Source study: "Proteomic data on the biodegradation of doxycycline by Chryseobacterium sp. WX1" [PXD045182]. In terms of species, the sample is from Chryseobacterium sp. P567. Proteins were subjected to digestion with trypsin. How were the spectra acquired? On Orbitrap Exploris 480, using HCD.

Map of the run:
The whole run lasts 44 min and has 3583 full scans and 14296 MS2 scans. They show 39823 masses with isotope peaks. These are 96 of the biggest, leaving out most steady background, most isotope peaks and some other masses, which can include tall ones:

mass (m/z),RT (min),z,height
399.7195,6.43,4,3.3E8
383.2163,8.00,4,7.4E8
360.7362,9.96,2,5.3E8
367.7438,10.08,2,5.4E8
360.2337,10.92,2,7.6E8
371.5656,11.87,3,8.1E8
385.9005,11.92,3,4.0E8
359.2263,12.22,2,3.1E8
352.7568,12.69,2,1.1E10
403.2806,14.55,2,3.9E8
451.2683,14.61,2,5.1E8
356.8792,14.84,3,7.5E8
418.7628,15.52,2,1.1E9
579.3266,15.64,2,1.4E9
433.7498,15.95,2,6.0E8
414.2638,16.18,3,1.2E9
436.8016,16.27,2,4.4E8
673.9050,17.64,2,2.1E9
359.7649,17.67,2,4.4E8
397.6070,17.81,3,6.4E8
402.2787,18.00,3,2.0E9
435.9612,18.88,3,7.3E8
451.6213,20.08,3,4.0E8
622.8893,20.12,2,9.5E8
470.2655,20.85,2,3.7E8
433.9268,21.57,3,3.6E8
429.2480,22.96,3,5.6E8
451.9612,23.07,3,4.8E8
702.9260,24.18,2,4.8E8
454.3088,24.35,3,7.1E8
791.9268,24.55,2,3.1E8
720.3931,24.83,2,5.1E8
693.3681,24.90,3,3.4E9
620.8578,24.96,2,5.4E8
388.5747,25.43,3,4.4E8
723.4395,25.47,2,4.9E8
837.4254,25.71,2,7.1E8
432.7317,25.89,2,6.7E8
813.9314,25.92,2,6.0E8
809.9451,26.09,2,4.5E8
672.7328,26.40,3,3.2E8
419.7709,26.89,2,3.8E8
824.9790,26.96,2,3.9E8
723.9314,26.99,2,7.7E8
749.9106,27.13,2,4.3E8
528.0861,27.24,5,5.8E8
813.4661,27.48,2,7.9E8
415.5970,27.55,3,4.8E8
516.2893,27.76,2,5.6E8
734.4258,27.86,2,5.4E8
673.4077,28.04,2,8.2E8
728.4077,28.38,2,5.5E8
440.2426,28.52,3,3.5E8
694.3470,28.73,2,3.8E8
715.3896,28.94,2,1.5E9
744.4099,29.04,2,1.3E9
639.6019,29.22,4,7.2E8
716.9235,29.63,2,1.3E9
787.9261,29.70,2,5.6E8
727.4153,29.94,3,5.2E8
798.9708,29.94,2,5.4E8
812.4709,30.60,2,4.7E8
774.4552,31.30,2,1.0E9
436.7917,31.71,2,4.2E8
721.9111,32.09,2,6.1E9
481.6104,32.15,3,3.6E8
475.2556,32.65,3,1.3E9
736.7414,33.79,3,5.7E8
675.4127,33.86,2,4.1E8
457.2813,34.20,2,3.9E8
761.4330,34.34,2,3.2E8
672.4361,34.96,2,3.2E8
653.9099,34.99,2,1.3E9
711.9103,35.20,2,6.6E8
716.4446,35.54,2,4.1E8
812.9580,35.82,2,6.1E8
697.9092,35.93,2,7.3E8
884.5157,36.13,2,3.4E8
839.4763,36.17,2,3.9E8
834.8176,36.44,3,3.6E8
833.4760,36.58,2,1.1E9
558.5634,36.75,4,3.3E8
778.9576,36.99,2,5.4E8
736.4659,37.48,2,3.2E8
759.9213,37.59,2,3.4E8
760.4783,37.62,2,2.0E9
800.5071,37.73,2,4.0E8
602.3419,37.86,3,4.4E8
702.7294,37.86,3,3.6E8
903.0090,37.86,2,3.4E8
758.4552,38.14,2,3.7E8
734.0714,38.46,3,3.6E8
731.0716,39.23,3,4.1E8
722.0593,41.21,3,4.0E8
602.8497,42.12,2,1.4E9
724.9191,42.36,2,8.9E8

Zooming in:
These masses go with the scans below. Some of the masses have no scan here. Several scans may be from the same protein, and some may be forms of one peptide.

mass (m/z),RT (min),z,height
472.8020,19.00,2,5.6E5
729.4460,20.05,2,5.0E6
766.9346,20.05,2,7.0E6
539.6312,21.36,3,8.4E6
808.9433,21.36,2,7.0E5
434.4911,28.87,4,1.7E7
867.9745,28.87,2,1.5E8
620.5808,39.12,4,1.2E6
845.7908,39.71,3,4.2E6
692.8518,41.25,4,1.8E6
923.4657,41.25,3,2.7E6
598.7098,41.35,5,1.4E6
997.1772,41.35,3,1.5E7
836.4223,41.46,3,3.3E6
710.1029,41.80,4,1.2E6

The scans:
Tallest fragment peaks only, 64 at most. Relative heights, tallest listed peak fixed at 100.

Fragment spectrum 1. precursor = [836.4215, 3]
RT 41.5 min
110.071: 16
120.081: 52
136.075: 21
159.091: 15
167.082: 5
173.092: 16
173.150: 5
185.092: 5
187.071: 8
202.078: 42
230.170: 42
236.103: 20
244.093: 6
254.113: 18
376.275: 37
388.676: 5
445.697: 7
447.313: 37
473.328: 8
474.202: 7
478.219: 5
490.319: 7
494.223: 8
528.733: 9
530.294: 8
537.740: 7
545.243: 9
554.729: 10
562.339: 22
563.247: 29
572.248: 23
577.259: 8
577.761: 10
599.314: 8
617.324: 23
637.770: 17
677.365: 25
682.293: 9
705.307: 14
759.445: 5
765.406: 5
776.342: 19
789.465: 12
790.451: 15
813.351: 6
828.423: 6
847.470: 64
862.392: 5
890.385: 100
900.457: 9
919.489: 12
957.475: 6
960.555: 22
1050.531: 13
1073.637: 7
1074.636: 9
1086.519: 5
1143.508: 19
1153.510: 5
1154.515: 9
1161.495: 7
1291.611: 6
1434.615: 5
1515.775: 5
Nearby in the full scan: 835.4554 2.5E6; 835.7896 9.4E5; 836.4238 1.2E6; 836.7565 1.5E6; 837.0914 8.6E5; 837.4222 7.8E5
Peak annotations:
* 376.28 = y1 +K[TMT6plex]
* 447.31 = y2 +A
* 562.34 = y3 +D
* 677.37 = y4 +D
* 790.45 = y5 +L
* 847.47 = y6 +G
* 960.56 = y7 +L
* 1073.64 = y8 +I
* 705.31 = b4
* 776.34 = b5 +A
* 890.39 = b6 +N
* 1161.50 = b9 +PSS
* 1434.62 = b12 +MAA
* 862.39 = a6
* 474.20 = int PSSMA
* 230.17 = cleaved tag
* 1074.64 = y8 13C
Putative peptide: [TMT6plex]-EAC[Carbamidomethyl]DANPSSMAAILGLDDAK[TMT6plex]
Estimated probability: 99%
Lower-ranked matches: n/a
From: Malonyl CoA-acyl carrier protein transacylase (fabD, A0A411DR06, Chryseobacterium indologenes)

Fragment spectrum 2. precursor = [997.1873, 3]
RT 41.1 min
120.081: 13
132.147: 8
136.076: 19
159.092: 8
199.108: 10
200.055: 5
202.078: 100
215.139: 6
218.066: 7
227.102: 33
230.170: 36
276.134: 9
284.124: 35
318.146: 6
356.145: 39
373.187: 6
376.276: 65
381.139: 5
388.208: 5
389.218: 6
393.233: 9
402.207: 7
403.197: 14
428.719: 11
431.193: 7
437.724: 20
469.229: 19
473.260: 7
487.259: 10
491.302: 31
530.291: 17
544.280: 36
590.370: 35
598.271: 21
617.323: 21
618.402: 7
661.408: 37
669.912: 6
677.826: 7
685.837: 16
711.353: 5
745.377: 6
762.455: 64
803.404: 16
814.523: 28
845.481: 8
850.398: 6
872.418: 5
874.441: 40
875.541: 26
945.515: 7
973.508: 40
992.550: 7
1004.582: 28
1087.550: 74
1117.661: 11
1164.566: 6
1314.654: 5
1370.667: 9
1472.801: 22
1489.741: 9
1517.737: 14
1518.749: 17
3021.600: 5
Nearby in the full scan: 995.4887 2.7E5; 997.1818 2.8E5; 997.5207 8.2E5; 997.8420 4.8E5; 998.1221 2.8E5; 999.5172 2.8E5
Peak annotations:
* 376.28 = y1 +K[TMT6plex]
* 491.30 = y2 +D
* 590.37 = y3 +V
* 661.41 = y4 +A
* 762.46 = y5 +T
* 875.54 = y6 +I
* 1004.58 = y7 +E
* 1117.66 = y8 +L
* 1472.80 = y11 +PEE
* 393.23 = b1 +[TMT6plex]-Y
* 530.29 = b2 +H
* 617.32 = b3 +S
* 803.40 = b4 +W
* 402.21 = b4(2+)
* 874.44 = b5 +A
* 437.72 = b5(2+)
* 973.51 = b6 +V
* 487.26 = b6(2+)
* 1087.55 = b7 +N
* 544.28 = b7(2+)
* 1370.67 = b10 +PEG
* 685.84 = b10(2+)
* 1517.74 = b11 +F
* 872.42 = b13(2+) +PE
* 428.72 = b5-18(2+)
* 945.52 = a6
* 1489.74 = a11
* 199.11 = int PE-28
* 215.14 = int IT
* 227.10 = int PE
* 284.12 = int PEG
* 356.15 = int PEE
* 431.19 = int PEGF
* 469.23 = int PEEL
* 598.27 = int PEELE
* 711.35 = int PEELEI
* 120.08 = F immonium
* 136.08 = Y immonium
* 159.09 = W immonium
* 230.17 = cleaved tag
* 1518.75 = b11 13C
Putative peptide: [TMT6plex]-YHSWAVNPEGFPEELEITAVDK[TMT6plex]
Estimated probability: 99%
Lower-ranked matches: n/a
From: Aminodeoxychorismate/anthranilate synthase component II (EG352_22435, A0A4U8VUJ5, Chryseobacterium indologenes)

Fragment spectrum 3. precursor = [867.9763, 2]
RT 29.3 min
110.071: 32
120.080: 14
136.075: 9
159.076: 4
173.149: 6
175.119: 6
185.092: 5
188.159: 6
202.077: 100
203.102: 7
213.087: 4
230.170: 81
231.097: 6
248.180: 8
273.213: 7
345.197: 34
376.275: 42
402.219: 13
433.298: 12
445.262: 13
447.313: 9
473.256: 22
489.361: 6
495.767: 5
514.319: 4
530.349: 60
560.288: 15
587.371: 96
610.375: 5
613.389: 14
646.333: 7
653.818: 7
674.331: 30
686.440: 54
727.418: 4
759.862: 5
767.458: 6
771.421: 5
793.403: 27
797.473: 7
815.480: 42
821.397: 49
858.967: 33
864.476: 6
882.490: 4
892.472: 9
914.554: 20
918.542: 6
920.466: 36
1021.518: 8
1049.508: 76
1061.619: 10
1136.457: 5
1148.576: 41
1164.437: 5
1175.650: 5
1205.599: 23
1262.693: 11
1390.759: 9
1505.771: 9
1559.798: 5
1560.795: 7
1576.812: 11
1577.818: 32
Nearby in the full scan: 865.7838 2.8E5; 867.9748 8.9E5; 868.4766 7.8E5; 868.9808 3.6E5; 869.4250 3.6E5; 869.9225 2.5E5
Peak annotations:
* 376.28 = y1 +K[TMT6plex]
* 433.30 = y2 +G
* 530.35 = y3 +P
* 587.37 = y4 +G
* 686.44 = y5 +V
* 815.48 = y6 +E
* 914.55 = y7 +V
* 1061.62 = y8 +F
* 1262.69 = y10 +SN
* 1390.76 = y12 +GA
* 345.20 = b1 +[TMT6plex]-D
* 402.22 = b2 +G
* 473.26 = b3 +A
* 560.29 = b4 +S
* 674.33 = b5 +N
* 821.40 = b6 +F
* 920.47 = b7 +V
* 1049.51 = b8 +E
* 1148.58 = b9 +V
* 1205.60 = b10 +G
* 797.47 = y6-18
* 445.26 = a3
* 646.33 = a5
* 793.40 = a6
* 892.47 = a7
* 1021.52 = a8
* 858.97 = precursor-18(2+)
* 159.08 = int AS
* 120.08 = F immonium
* 230.17 = cleaved tag
Putative peptide: [TMT6plex]-DGASNFVEVGPGK[TMT6plex]
Estimated probability: 99%
Lower-ranked matches: n/a
From: Malonyl CoA-acyl carrier protein transacylase (fabD, A0A411DR06, Chryseobacterium indologenes)

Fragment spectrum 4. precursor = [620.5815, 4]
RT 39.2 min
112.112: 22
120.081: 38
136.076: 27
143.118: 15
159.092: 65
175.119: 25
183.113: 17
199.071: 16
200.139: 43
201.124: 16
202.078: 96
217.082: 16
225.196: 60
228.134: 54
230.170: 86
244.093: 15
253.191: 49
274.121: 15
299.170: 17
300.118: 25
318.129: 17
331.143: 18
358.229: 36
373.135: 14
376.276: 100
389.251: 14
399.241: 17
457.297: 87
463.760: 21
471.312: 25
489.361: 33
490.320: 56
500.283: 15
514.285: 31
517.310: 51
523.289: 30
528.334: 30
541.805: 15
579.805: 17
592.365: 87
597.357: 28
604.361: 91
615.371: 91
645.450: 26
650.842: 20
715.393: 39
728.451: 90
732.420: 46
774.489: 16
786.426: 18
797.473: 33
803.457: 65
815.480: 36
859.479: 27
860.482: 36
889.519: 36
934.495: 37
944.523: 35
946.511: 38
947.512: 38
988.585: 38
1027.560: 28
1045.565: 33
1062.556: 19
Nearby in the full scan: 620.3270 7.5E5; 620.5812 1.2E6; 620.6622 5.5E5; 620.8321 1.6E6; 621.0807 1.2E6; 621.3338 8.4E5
Peak annotations:
* 376.28 = y1 +K[TMT6plex]
* 490.32 = y2 +N
* 604.36 = y3 +N
* 732.42 = y4 +Q
* 803.46 = y5 +A
* 934.50 = y6 +M
* 1062.56 = y7 +Q
* 358.23 = b1 +[TMT6plex]-Q
* 471.31 = b2 +I
* 528.33 = b3 +G
* 615.37 = b4 +S
* 728.45 = b5 +L
* 815.48 = b6 +S
* 944.52 = b7 +E
* 1045.57 = b8 +T
* 715.39 = y4-17
* 786.43 = y5-17
* 597.36 = b4-18
* 797.47 = b6-18
* 1027.56 = b8-18
* 274.12 = int MAA
* 299.17 = int AVQ
* 300.12 = int SET-18
* 318.13 = int SET
* 331.14 = int QMA
* 230.17 = cleaved tag
Putative peptide: [TMT6plex]-QIGSLSETMAAVQMAQNNK[TMT6plex]
Estimated probability: 99%
Lower-ranked matches: n/a
From: Enolase (eno, A0AAD0YXQ1, Chryseobacterium indologenes)

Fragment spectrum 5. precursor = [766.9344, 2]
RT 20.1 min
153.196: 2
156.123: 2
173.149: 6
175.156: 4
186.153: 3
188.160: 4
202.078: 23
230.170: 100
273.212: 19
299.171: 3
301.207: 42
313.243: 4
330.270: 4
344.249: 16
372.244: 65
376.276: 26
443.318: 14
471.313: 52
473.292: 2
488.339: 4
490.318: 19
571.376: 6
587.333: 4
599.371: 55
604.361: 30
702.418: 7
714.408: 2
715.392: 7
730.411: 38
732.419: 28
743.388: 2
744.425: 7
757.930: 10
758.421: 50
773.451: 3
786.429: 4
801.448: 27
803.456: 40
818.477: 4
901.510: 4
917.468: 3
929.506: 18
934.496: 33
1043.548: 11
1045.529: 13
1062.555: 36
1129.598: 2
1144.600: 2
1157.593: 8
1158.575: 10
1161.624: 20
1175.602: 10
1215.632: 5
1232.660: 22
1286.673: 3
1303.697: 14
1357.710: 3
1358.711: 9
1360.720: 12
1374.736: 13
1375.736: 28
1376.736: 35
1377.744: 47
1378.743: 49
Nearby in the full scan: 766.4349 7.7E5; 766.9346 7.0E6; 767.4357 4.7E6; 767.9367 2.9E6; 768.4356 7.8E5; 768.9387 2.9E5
Relative to scan 4, this peptide measures about 946.44 Da lighter. The peaks in common include that scan's y1, y2, y3, y4, y5, y6 and y7.
Peak annotations:
* 376.28 = y1 +K[TMT6plex]
* 490.32 = y2 +N
* 604.36 = y3 +N
* 732.42 = y4 +Q
* 803.46 = y5 +A
* 934.50 = y6 +M
* 1062.56 = y7 +Q
* 1161.62 = y8 +V
* 1232.66 = y9 +A
* 301.21 = b1 +[TMT6plex]-A
* 372.24 = b2 +A
* 471.31 = b3 +V
* 599.37 = b4 +Q
* 730.41 = b5 +M
* 801.45 = b6 +A
* 929.51 = b7 +Q
* 1043.55 = b8 +N
* 1157.59 = b9 +N
* 473.29 = y2-17
* 587.33 = y3-17
* 714.41 = y4-18
* 715.39 = y4-17
* 786.43 = y5-17
* 917.47 = y6-17
* 1045.53 = y7-17
* 1144.60 = y8-17
* 1215.63 = y9-17
* 273.21 = a1
* 344.25 = a2
* 443.32 = a3
* 571.38 = a4
* 702.42 = a5
* 773.45 = a6
* 901.51 = a7
* 1129.60 = a9
* 757.93 = precursor-18(2+)
* 758.42 = precursor-17(2+)
* 299.17 = int AVQ
* 230.17 = cleaved tag
Putative peptide: [TMT6plex]-AAVQMAQNNK[TMT6plex]
Estimated probability: 99%
Lower-ranked matches: n/a
From: Enolase (eno, A0AAD0YXQ1, Chryseobacterium indologenes)

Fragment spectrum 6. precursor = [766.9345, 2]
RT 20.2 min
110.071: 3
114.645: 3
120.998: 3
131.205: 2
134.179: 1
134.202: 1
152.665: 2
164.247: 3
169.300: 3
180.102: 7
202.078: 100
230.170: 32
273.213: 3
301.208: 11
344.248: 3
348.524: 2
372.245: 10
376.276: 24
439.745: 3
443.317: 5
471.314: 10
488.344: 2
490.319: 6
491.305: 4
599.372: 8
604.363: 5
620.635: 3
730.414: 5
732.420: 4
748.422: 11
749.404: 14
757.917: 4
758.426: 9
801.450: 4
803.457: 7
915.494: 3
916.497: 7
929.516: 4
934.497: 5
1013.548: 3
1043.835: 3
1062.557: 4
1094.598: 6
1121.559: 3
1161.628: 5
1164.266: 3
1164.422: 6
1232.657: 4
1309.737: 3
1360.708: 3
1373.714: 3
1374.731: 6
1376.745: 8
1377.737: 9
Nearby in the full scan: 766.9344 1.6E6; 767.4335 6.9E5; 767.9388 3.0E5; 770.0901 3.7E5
Same precursor as scan 5 and at about the same time. Recurring here: that scan's y2, y3, y4, y5, y6, y7, y8 and y9.
Peak annotations:
* 376.28 = y1 +K[TMT6plex]
* 490.32 = y2 +N
* 604.36 = y3 +N
* 732.42 = y4 +Q
* 803.46 = y5 +A
* 934.50 = y6 +M
* 1062.56 = y7 +Q
* 1161.63 = y8 +V
* 1232.66 = y9 +A
* 301.21 = b1 +[TMT6plex]-A
* 372.25 = b2 +A
* 471.31 = b3 +V
* 599.37 = b4 +Q
* 730.41 = b5 +M
* 801.45 = b6 +A
* 929.52 = b7 +Q
* 273.21 = a1
* 344.25 = a2
* 443.32 = a3
* 758.43 = precursor-17(2+)
* 230.17 = cleaved tag
Putative peptide: [TMT6plex]-AAVQMAQNNK[TMT6plex]
Estimated probability: 99%
Lower-ranked matches: n/a
From: Enolase (eno, A0AAD0YXQ1, Chryseobacterium indologenes)

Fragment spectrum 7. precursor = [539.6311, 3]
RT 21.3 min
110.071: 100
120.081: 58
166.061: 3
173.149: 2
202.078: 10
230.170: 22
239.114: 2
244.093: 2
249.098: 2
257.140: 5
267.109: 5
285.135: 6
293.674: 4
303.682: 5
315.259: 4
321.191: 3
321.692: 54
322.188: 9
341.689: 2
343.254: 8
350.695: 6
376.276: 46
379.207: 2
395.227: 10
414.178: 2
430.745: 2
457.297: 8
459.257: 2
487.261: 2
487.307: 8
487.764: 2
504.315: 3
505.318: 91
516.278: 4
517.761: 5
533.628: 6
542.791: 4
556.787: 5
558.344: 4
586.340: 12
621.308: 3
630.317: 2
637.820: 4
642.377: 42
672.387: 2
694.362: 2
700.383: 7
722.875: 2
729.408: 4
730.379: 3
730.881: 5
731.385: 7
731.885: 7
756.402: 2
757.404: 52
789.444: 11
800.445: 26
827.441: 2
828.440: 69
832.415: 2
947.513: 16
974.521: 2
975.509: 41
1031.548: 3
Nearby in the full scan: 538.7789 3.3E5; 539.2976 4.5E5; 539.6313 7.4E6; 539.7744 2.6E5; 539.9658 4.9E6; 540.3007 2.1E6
Peak annotations:
* 376.28 = y1 +K[TMT6plex]
* 505.32 = y2 +E
* 642.38 = y3 +H
* 321.69 = y3(2+)
* 789.44 = y4 +F
* 395.23 = y4(2+)
* 430.75 = y5(2+) +A
* 459.26 = y6(2+) +G
* 974.52 = y7 +G
* 487.76 = y7(2+)
* 1031.55 = y8 +G
* 516.28 = y8(2+)
* 637.82 = y10(2+) +NE
* 343.25 = b1 +[TMT6plex]-L
* 457.30 = b2 +N
* 586.34 = b3 +E
* 700.38 = b5 +GG
* 757.40 = b6 +G
* 828.44 = b7 +A
* 975.51 = b8 +F
* 556.79 = b9(2+) +H
* 621.31 = b10(2+) +E
* 487.31 = y2-18
* 315.26 = a1
* 558.34 = a3
* 672.39 = a5
* 729.41 = a6
* 800.45 = a7
* 947.51 = a8
* 533.63 = precursor-18(3+)
* 239.11 = int HE-28
* 244.09 = int NE
* 249.10 = int HE-18
* 257.14 = int FH-28
* 267.11 = int HE
* 285.14 = int FH
* 414.18 = int FHE
* 110.07 = H immonium
* 120.08 = F immonium
* 230.17 = cleaved tag
Putative peptide: [TMT6plex]-LNEGGGAFHEK[TMT6plex]
Estimated probability: 99%
Lower-ranked matches: n/a
From: DEAD/DEAH box helicase (EU348_09465, A0A411DM06, Chryseobacterium indologenes)

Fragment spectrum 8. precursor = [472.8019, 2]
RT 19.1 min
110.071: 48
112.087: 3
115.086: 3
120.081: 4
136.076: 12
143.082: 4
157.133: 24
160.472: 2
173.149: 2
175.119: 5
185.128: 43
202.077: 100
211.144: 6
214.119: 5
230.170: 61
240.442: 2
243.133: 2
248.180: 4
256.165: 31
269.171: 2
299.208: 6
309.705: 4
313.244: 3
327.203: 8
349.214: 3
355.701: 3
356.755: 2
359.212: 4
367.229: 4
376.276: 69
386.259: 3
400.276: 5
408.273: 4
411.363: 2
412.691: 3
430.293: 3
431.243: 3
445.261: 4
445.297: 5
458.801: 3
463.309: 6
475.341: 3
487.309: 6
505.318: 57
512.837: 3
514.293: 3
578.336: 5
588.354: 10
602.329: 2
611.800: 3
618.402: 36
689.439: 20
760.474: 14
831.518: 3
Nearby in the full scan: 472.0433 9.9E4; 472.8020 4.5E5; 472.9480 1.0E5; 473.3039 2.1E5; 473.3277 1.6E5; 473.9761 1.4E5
Peak annotations:
* 376.28 = y1 +K[TMT6plex]
* 505.32 = y2 +E
* 618.40 = y3 +I
* 689.44 = y4 +A
* 760.47 = y5 +A
* 831.52 = y6 +A
* 185.13 = b2 +LA
* 256.17 = b3 +A
* 327.20 = b4 +A
* 487.31 = y2-18
* 157.13 = a2
* 299.21 = a4
* 115.09 = int AA-28
* 143.08 = int AA
* 214.12 = int AAA
* 243.13 = int IE
* 230.17 = cleaved tag
Putative peptide: LAAAIEK[TMT6plex]
Estimated probability: 98%
Lower-ranked matches: n/a
From: Malonyl CoA-acyl carrier protein transacylase (fabD, A0A411DR06, Chryseobacterium indologenes)

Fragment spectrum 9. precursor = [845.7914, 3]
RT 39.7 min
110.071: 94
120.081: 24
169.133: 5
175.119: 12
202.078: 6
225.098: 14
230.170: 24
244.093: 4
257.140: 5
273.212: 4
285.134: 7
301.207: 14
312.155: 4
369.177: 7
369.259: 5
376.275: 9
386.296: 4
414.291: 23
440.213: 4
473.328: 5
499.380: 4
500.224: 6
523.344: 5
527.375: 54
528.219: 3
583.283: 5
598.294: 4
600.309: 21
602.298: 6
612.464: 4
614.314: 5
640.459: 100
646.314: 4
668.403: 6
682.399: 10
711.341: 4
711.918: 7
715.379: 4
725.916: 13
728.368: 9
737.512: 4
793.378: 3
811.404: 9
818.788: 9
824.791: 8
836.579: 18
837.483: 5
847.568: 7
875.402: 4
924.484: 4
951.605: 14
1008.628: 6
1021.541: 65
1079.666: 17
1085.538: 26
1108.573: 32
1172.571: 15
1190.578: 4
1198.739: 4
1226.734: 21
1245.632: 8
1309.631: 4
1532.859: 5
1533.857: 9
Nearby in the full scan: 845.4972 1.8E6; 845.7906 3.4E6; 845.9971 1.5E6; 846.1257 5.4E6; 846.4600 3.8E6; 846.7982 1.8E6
Peak annotations:
* 175.12 = y1 +R
* 600.31 = y5
* 728.37 = y6 +Q
* 875.40 = y7 +M[Oxidation]
* 1085.54 = y9 +PL
* 1172.57 = y10 +S
* 1309.63 = y11 +H
* 301.21 = b1 +[TMT6plex]-A
* 414.29 = b2 +L
* 527.38 = b3 +L
* 640.46 = b4 +L
* 737.51 = b5 +P
* 836.58 = b6 +V
* 951.61 = b7 +N[Deamidated]
* 1008.63 = b8 +G
* 1079.67 = b9 +A
* 1226.73 = b10 +F
* 682.40 = b11(2+) +H
* 725.92 = b12(2+) +S
* 583.28 = y5-17
* 711.34 = y6-17
* 811.40 = y7-64
* 924.48 = y8-64
* 1021.54 = y9-64
* 1108.57 = y10-64
* 1245.63 = y11-64
* 646.31 = y11-18(2+)
* 273.21 = a1
* 386.30 = a2
* 499.38 = a3
* 612.46 = a4
* 1198.74 = a10
* 225.10 = int HS
* 244.09 = int N[Deamidated]GA
* 257.14 = int FH-28
* 285.13 = int FH
* 312.16 = int PVN[Deamidated]
* 369.18 = int PVN[Deamidated]G
* 440.21 = int PVN[Deamidated]GA
* 110.07 = H immonium
* 120.08 = F immonium
* 230.17 = cleaved tag
Putative peptide: [TMT6plex]-ALLLPVN[Deamidated]GAFHSPLM[Oxidation]QPAQER
Estimated probability: 99%
Lower-ranked matches: n/a
From: Malonyl CoA-acyl carrier protein transacylase (fabD, A0A411DR06, Chryseobacterium indologenes)

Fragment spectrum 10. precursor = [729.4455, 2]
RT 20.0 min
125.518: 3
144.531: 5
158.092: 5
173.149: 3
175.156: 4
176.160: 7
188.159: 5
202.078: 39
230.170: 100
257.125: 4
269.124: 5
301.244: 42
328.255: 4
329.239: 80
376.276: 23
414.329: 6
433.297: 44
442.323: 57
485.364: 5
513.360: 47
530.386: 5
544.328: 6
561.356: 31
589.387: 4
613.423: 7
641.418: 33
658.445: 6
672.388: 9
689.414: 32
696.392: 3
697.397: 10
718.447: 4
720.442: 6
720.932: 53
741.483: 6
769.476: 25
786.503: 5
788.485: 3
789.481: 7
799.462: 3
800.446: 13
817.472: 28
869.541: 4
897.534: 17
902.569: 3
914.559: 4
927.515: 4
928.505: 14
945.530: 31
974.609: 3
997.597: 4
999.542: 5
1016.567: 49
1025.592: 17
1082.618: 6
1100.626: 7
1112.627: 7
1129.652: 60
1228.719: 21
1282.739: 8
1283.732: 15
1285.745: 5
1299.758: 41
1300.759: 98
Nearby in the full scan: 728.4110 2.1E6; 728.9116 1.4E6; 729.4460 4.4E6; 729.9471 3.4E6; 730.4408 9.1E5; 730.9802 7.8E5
Peak annotations:
* 376.28 = y1 +K[TMT6plex]
* 433.30 = y2 +G
* 561.36 = y3 +Q
* 689.41 = y4 +Q
* 817.47 = y5 +Q
* 945.53 = y6 +Q
* 1016.57 = y7 +A
* 1129.65 = y8 +L
* 329.24 = b1 +[TMT6plex]-V
* 442.32 = b2 +L
* 513.36 = b3 +A
* 641.42 = b4 +Q
* 769.48 = b5 +Q
* 897.53 = b6 +Q
* 1025.59 = b7 +Q
* 1082.62 = b8 +G
* 544.33 = y3-17
* 672.39 = y4-17
* 800.45 = y5-17
* 928.51 = y6-17
* 999.54 = y7-17
* 1112.63 = y8-17
* 301.24 = a1
* 414.33 = a2
* 485.36 = a3
* 613.42 = a4
* 741.48 = a5
* 869.54 = a6
* 997.60 = a7
* 720.44 = precursor-18(2+)
* 720.93 = precursor-17(2+)
* 257.13 = int QQ
* 230.17 = cleaved tag
Putative peptide: [TMT6plex]-VLAQQQQGK[TMT6plex]
Estimated probability: 99%
Lower-ranked matches: n/a
From: Deoxyguanosinetriphosphate triphosphohydrolase (EU348_08215, A0A411DU02, Chryseobacterium indologenes)

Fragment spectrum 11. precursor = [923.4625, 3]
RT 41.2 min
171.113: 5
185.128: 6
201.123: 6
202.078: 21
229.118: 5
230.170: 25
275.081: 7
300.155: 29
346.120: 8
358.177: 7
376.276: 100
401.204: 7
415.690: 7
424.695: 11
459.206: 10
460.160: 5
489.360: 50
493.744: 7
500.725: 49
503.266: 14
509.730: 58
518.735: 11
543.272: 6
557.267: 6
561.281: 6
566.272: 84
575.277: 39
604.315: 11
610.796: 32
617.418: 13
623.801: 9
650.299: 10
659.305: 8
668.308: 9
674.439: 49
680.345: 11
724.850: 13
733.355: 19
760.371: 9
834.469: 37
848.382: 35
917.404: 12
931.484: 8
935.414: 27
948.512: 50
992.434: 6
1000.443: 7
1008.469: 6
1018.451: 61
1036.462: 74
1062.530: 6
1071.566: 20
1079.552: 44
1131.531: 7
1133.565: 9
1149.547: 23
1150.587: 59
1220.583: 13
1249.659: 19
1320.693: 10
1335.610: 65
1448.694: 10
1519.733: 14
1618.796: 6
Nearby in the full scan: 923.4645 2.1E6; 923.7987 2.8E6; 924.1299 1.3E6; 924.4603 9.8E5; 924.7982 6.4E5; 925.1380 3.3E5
Peak annotations:
* 376.28 = y1 +K[TMT6plex]
* 489.36 = y2 +I
* 617.42 = y3 +Q
* 674.44 = y4 +G
* 834.47 = y5 +C[Carbamidomethyl]
* 948.51 = y6 +N
* 1079.55 = y7 +M
* 1150.59 = y8 +A
* 1249.66 = y9 +V
* 1320.69 = y10 +A
* 1133.57 = y19(2+)
* 503.27 = b3 +[TMT6plex]-SGE
* 604.32 = b4 +T
* 733.36 = b5 +E
* 848.38 = b6 +D
* 935.41 = b7 +S
* 1036.46 = b8 +T
* 1149.55 = b9 +I
* 1220.58 = b10 +A
* 1335.61 = b11 +D
* 1448.69 = b12 +L
* 1519.73 = b13 +A
* 1618.80 = b14 +V
* 931.48 = y6-17
* 1062.53 = y7-17
* 917.40 = b7-18
* 1018.45 = b8-18
* 1131.53 = b9-18
* 1008.47 = a8
* 171.11 = int AV
* 185.13 = int IA
* 201.12 = int DL-28
* 229.12 = int DL
* 275.08 = int NC[Carbamidomethyl]
* 300.16 = int IAD
* 346.12 = int C[Carbamidomethyl]GQ
* 401.20 = int TIAD
* 460.16 = int NC[Carbamidomethyl]GQ
* 230.17 = cleaved tag
Putative peptide: [TMT6plex]-SGETEDSTIADLAVAMNC[Carbamidomethyl]GQIK[TMT6plex]
Estimated probability: 99%
Lower-ranked matches: n/a
From: a variant or close relative of Enolase (eno, A0AAD0YXQ1, Chryseobacterium indologenes)

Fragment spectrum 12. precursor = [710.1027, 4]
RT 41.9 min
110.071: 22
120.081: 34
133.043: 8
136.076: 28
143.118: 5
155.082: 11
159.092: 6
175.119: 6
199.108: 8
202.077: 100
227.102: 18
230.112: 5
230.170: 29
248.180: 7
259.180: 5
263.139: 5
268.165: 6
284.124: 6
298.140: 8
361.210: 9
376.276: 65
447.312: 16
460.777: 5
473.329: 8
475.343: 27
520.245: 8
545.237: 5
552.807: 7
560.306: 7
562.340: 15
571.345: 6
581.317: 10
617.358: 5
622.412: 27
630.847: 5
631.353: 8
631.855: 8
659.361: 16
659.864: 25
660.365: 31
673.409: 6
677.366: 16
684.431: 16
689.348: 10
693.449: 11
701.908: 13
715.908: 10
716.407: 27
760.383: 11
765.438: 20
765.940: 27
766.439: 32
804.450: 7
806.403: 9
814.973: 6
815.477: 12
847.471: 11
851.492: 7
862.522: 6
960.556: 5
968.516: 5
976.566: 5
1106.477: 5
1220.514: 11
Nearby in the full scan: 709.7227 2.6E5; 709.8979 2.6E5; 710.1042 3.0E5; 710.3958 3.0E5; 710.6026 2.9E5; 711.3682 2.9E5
Against scan 1, the neutral mass is about 330.14 Da heavier. Shared peaks include that scan's y1, y2, y3, y4, y6 and y7. Shifted by that mass: scan 1's b5 to 1106.48 (b8 here), b6 to 1220.51 (b9 here).
Peak annotations:
* 376.28 = y1 +K[TMT6plex]
* 447.31 = y2 +A
* 562.34 = y3 +D
* 677.37 = y4 +D
* 847.47 = y6 +GL
* 960.56 = y7 +L
* 560.31 = b3 +[TMT6plex]-AMQ
* 689.35 = b4 +E
* 760.38 = b5 +A
* 1106.48 = b8 +C[Carbamidomethyl]DA
* 1220.51 = b9 +N
* 659.36 = y4-18
* 545.24 = int PSSMAA
* 133.04 = C(cam) immonium
* 230.17 = cleaved tag
Putative peptide: [TMT6plex]-AMQEAC[Carbamidomethyl]DANPSSMAAILGLDDAK[TMT6plex]
Estimated probability: 99%
Lower-ranked matches: n/a
From: Malonyl CoA-acyl carrier protein transacylase (fabD, A0A411DR06, Chryseobacterium indologenes)

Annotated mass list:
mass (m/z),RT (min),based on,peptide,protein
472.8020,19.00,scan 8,LAAAIEK[TMT6plex],fabD
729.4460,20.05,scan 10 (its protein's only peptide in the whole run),[TMT6plex]-VLAQQQQGK[TMT6plex],Deoxyguanosinetriphosphate triphosphohydrolase (A0A411DU02) (rests on one peptide)
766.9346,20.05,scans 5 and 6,[TMT6plex]-AAVQMAQNNK[TMT6plex],eno
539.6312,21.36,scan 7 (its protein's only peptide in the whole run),[TMT6plex]-LNEGGGAFHEK[TMT6plex],DEAD/DEAH box helicase (A0A411DM06) (rests on one peptide)
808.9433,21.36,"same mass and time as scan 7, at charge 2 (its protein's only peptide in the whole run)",[TMT6plex]-LNEGGGAFHEK[TMT6plex],DEAD/DEAH box helicase (A0A411DM06) (rests on one peptide)
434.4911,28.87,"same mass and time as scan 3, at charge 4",[TMT6plex]-DGASNFVEVGPGK[TMT6plex],fabD
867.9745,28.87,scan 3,[TMT6plex]-DGASNFVEVGPGK[TMT6plex],fabD
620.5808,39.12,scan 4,[TMT6plex]-QIGSLSETMAAVQMAQNNK[TMT6plex],eno
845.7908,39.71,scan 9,[TMT6plex]-ALLLPVN[Deamidated]GAFHSPLM[Oxidation]QPAQER,fabD
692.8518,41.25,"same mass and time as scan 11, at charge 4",[TMT6plex]-SGETEDSTIADLAVAMNC[Carbamidomethyl]GQIK[TMT6plex],a variant or close relative of eno
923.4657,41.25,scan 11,[TMT6plex]-SGETEDSTIADLAVAMNC[Carbamidomethyl]GQIK[TMT6plex],a variant or close relative of eno
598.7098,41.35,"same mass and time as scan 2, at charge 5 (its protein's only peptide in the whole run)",[TMT6plex]-YHSWAVNPEGFPEELEITAVDK[TMT6plex],Aminodeoxychorismate/anthranilate synthase component II (A0A4U8VUJ5) (rests on one peptide)
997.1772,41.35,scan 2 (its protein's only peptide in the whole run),[TMT6plex]-YHSWAVNPEGFPEELEITAVDK[TMT6plex],Aminodeoxychorismate/anthranilate synthase component II (A0A4U8VUJ5) (rests on one peptide)
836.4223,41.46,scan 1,[TMT6plex]-EAC[Carbamidomethyl]DANPSSMAAILGLDDAK[TMT6plex],fabD
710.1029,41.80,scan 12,[TMT6plex]-AMQEAC[Carbamidomethyl]DANPSSMAAILGLDDAK[TMT6plex],fabD

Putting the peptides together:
- Scans 1, 3, 8, 9 and 12: 5 peptides of Malonyl CoA-acyl carrier protein transacylase (fabD, A0A411DR06, Chryseobacterium indologenes). These scans cover residues 115-137, 184-211 and 260-272 of its 291 residues.
- Scans 4, 5, 6 and 11: 3 peptides of Enolase (eno, A0AAD0YXQ1, Chryseobacterium indologenes) or of its close relatives.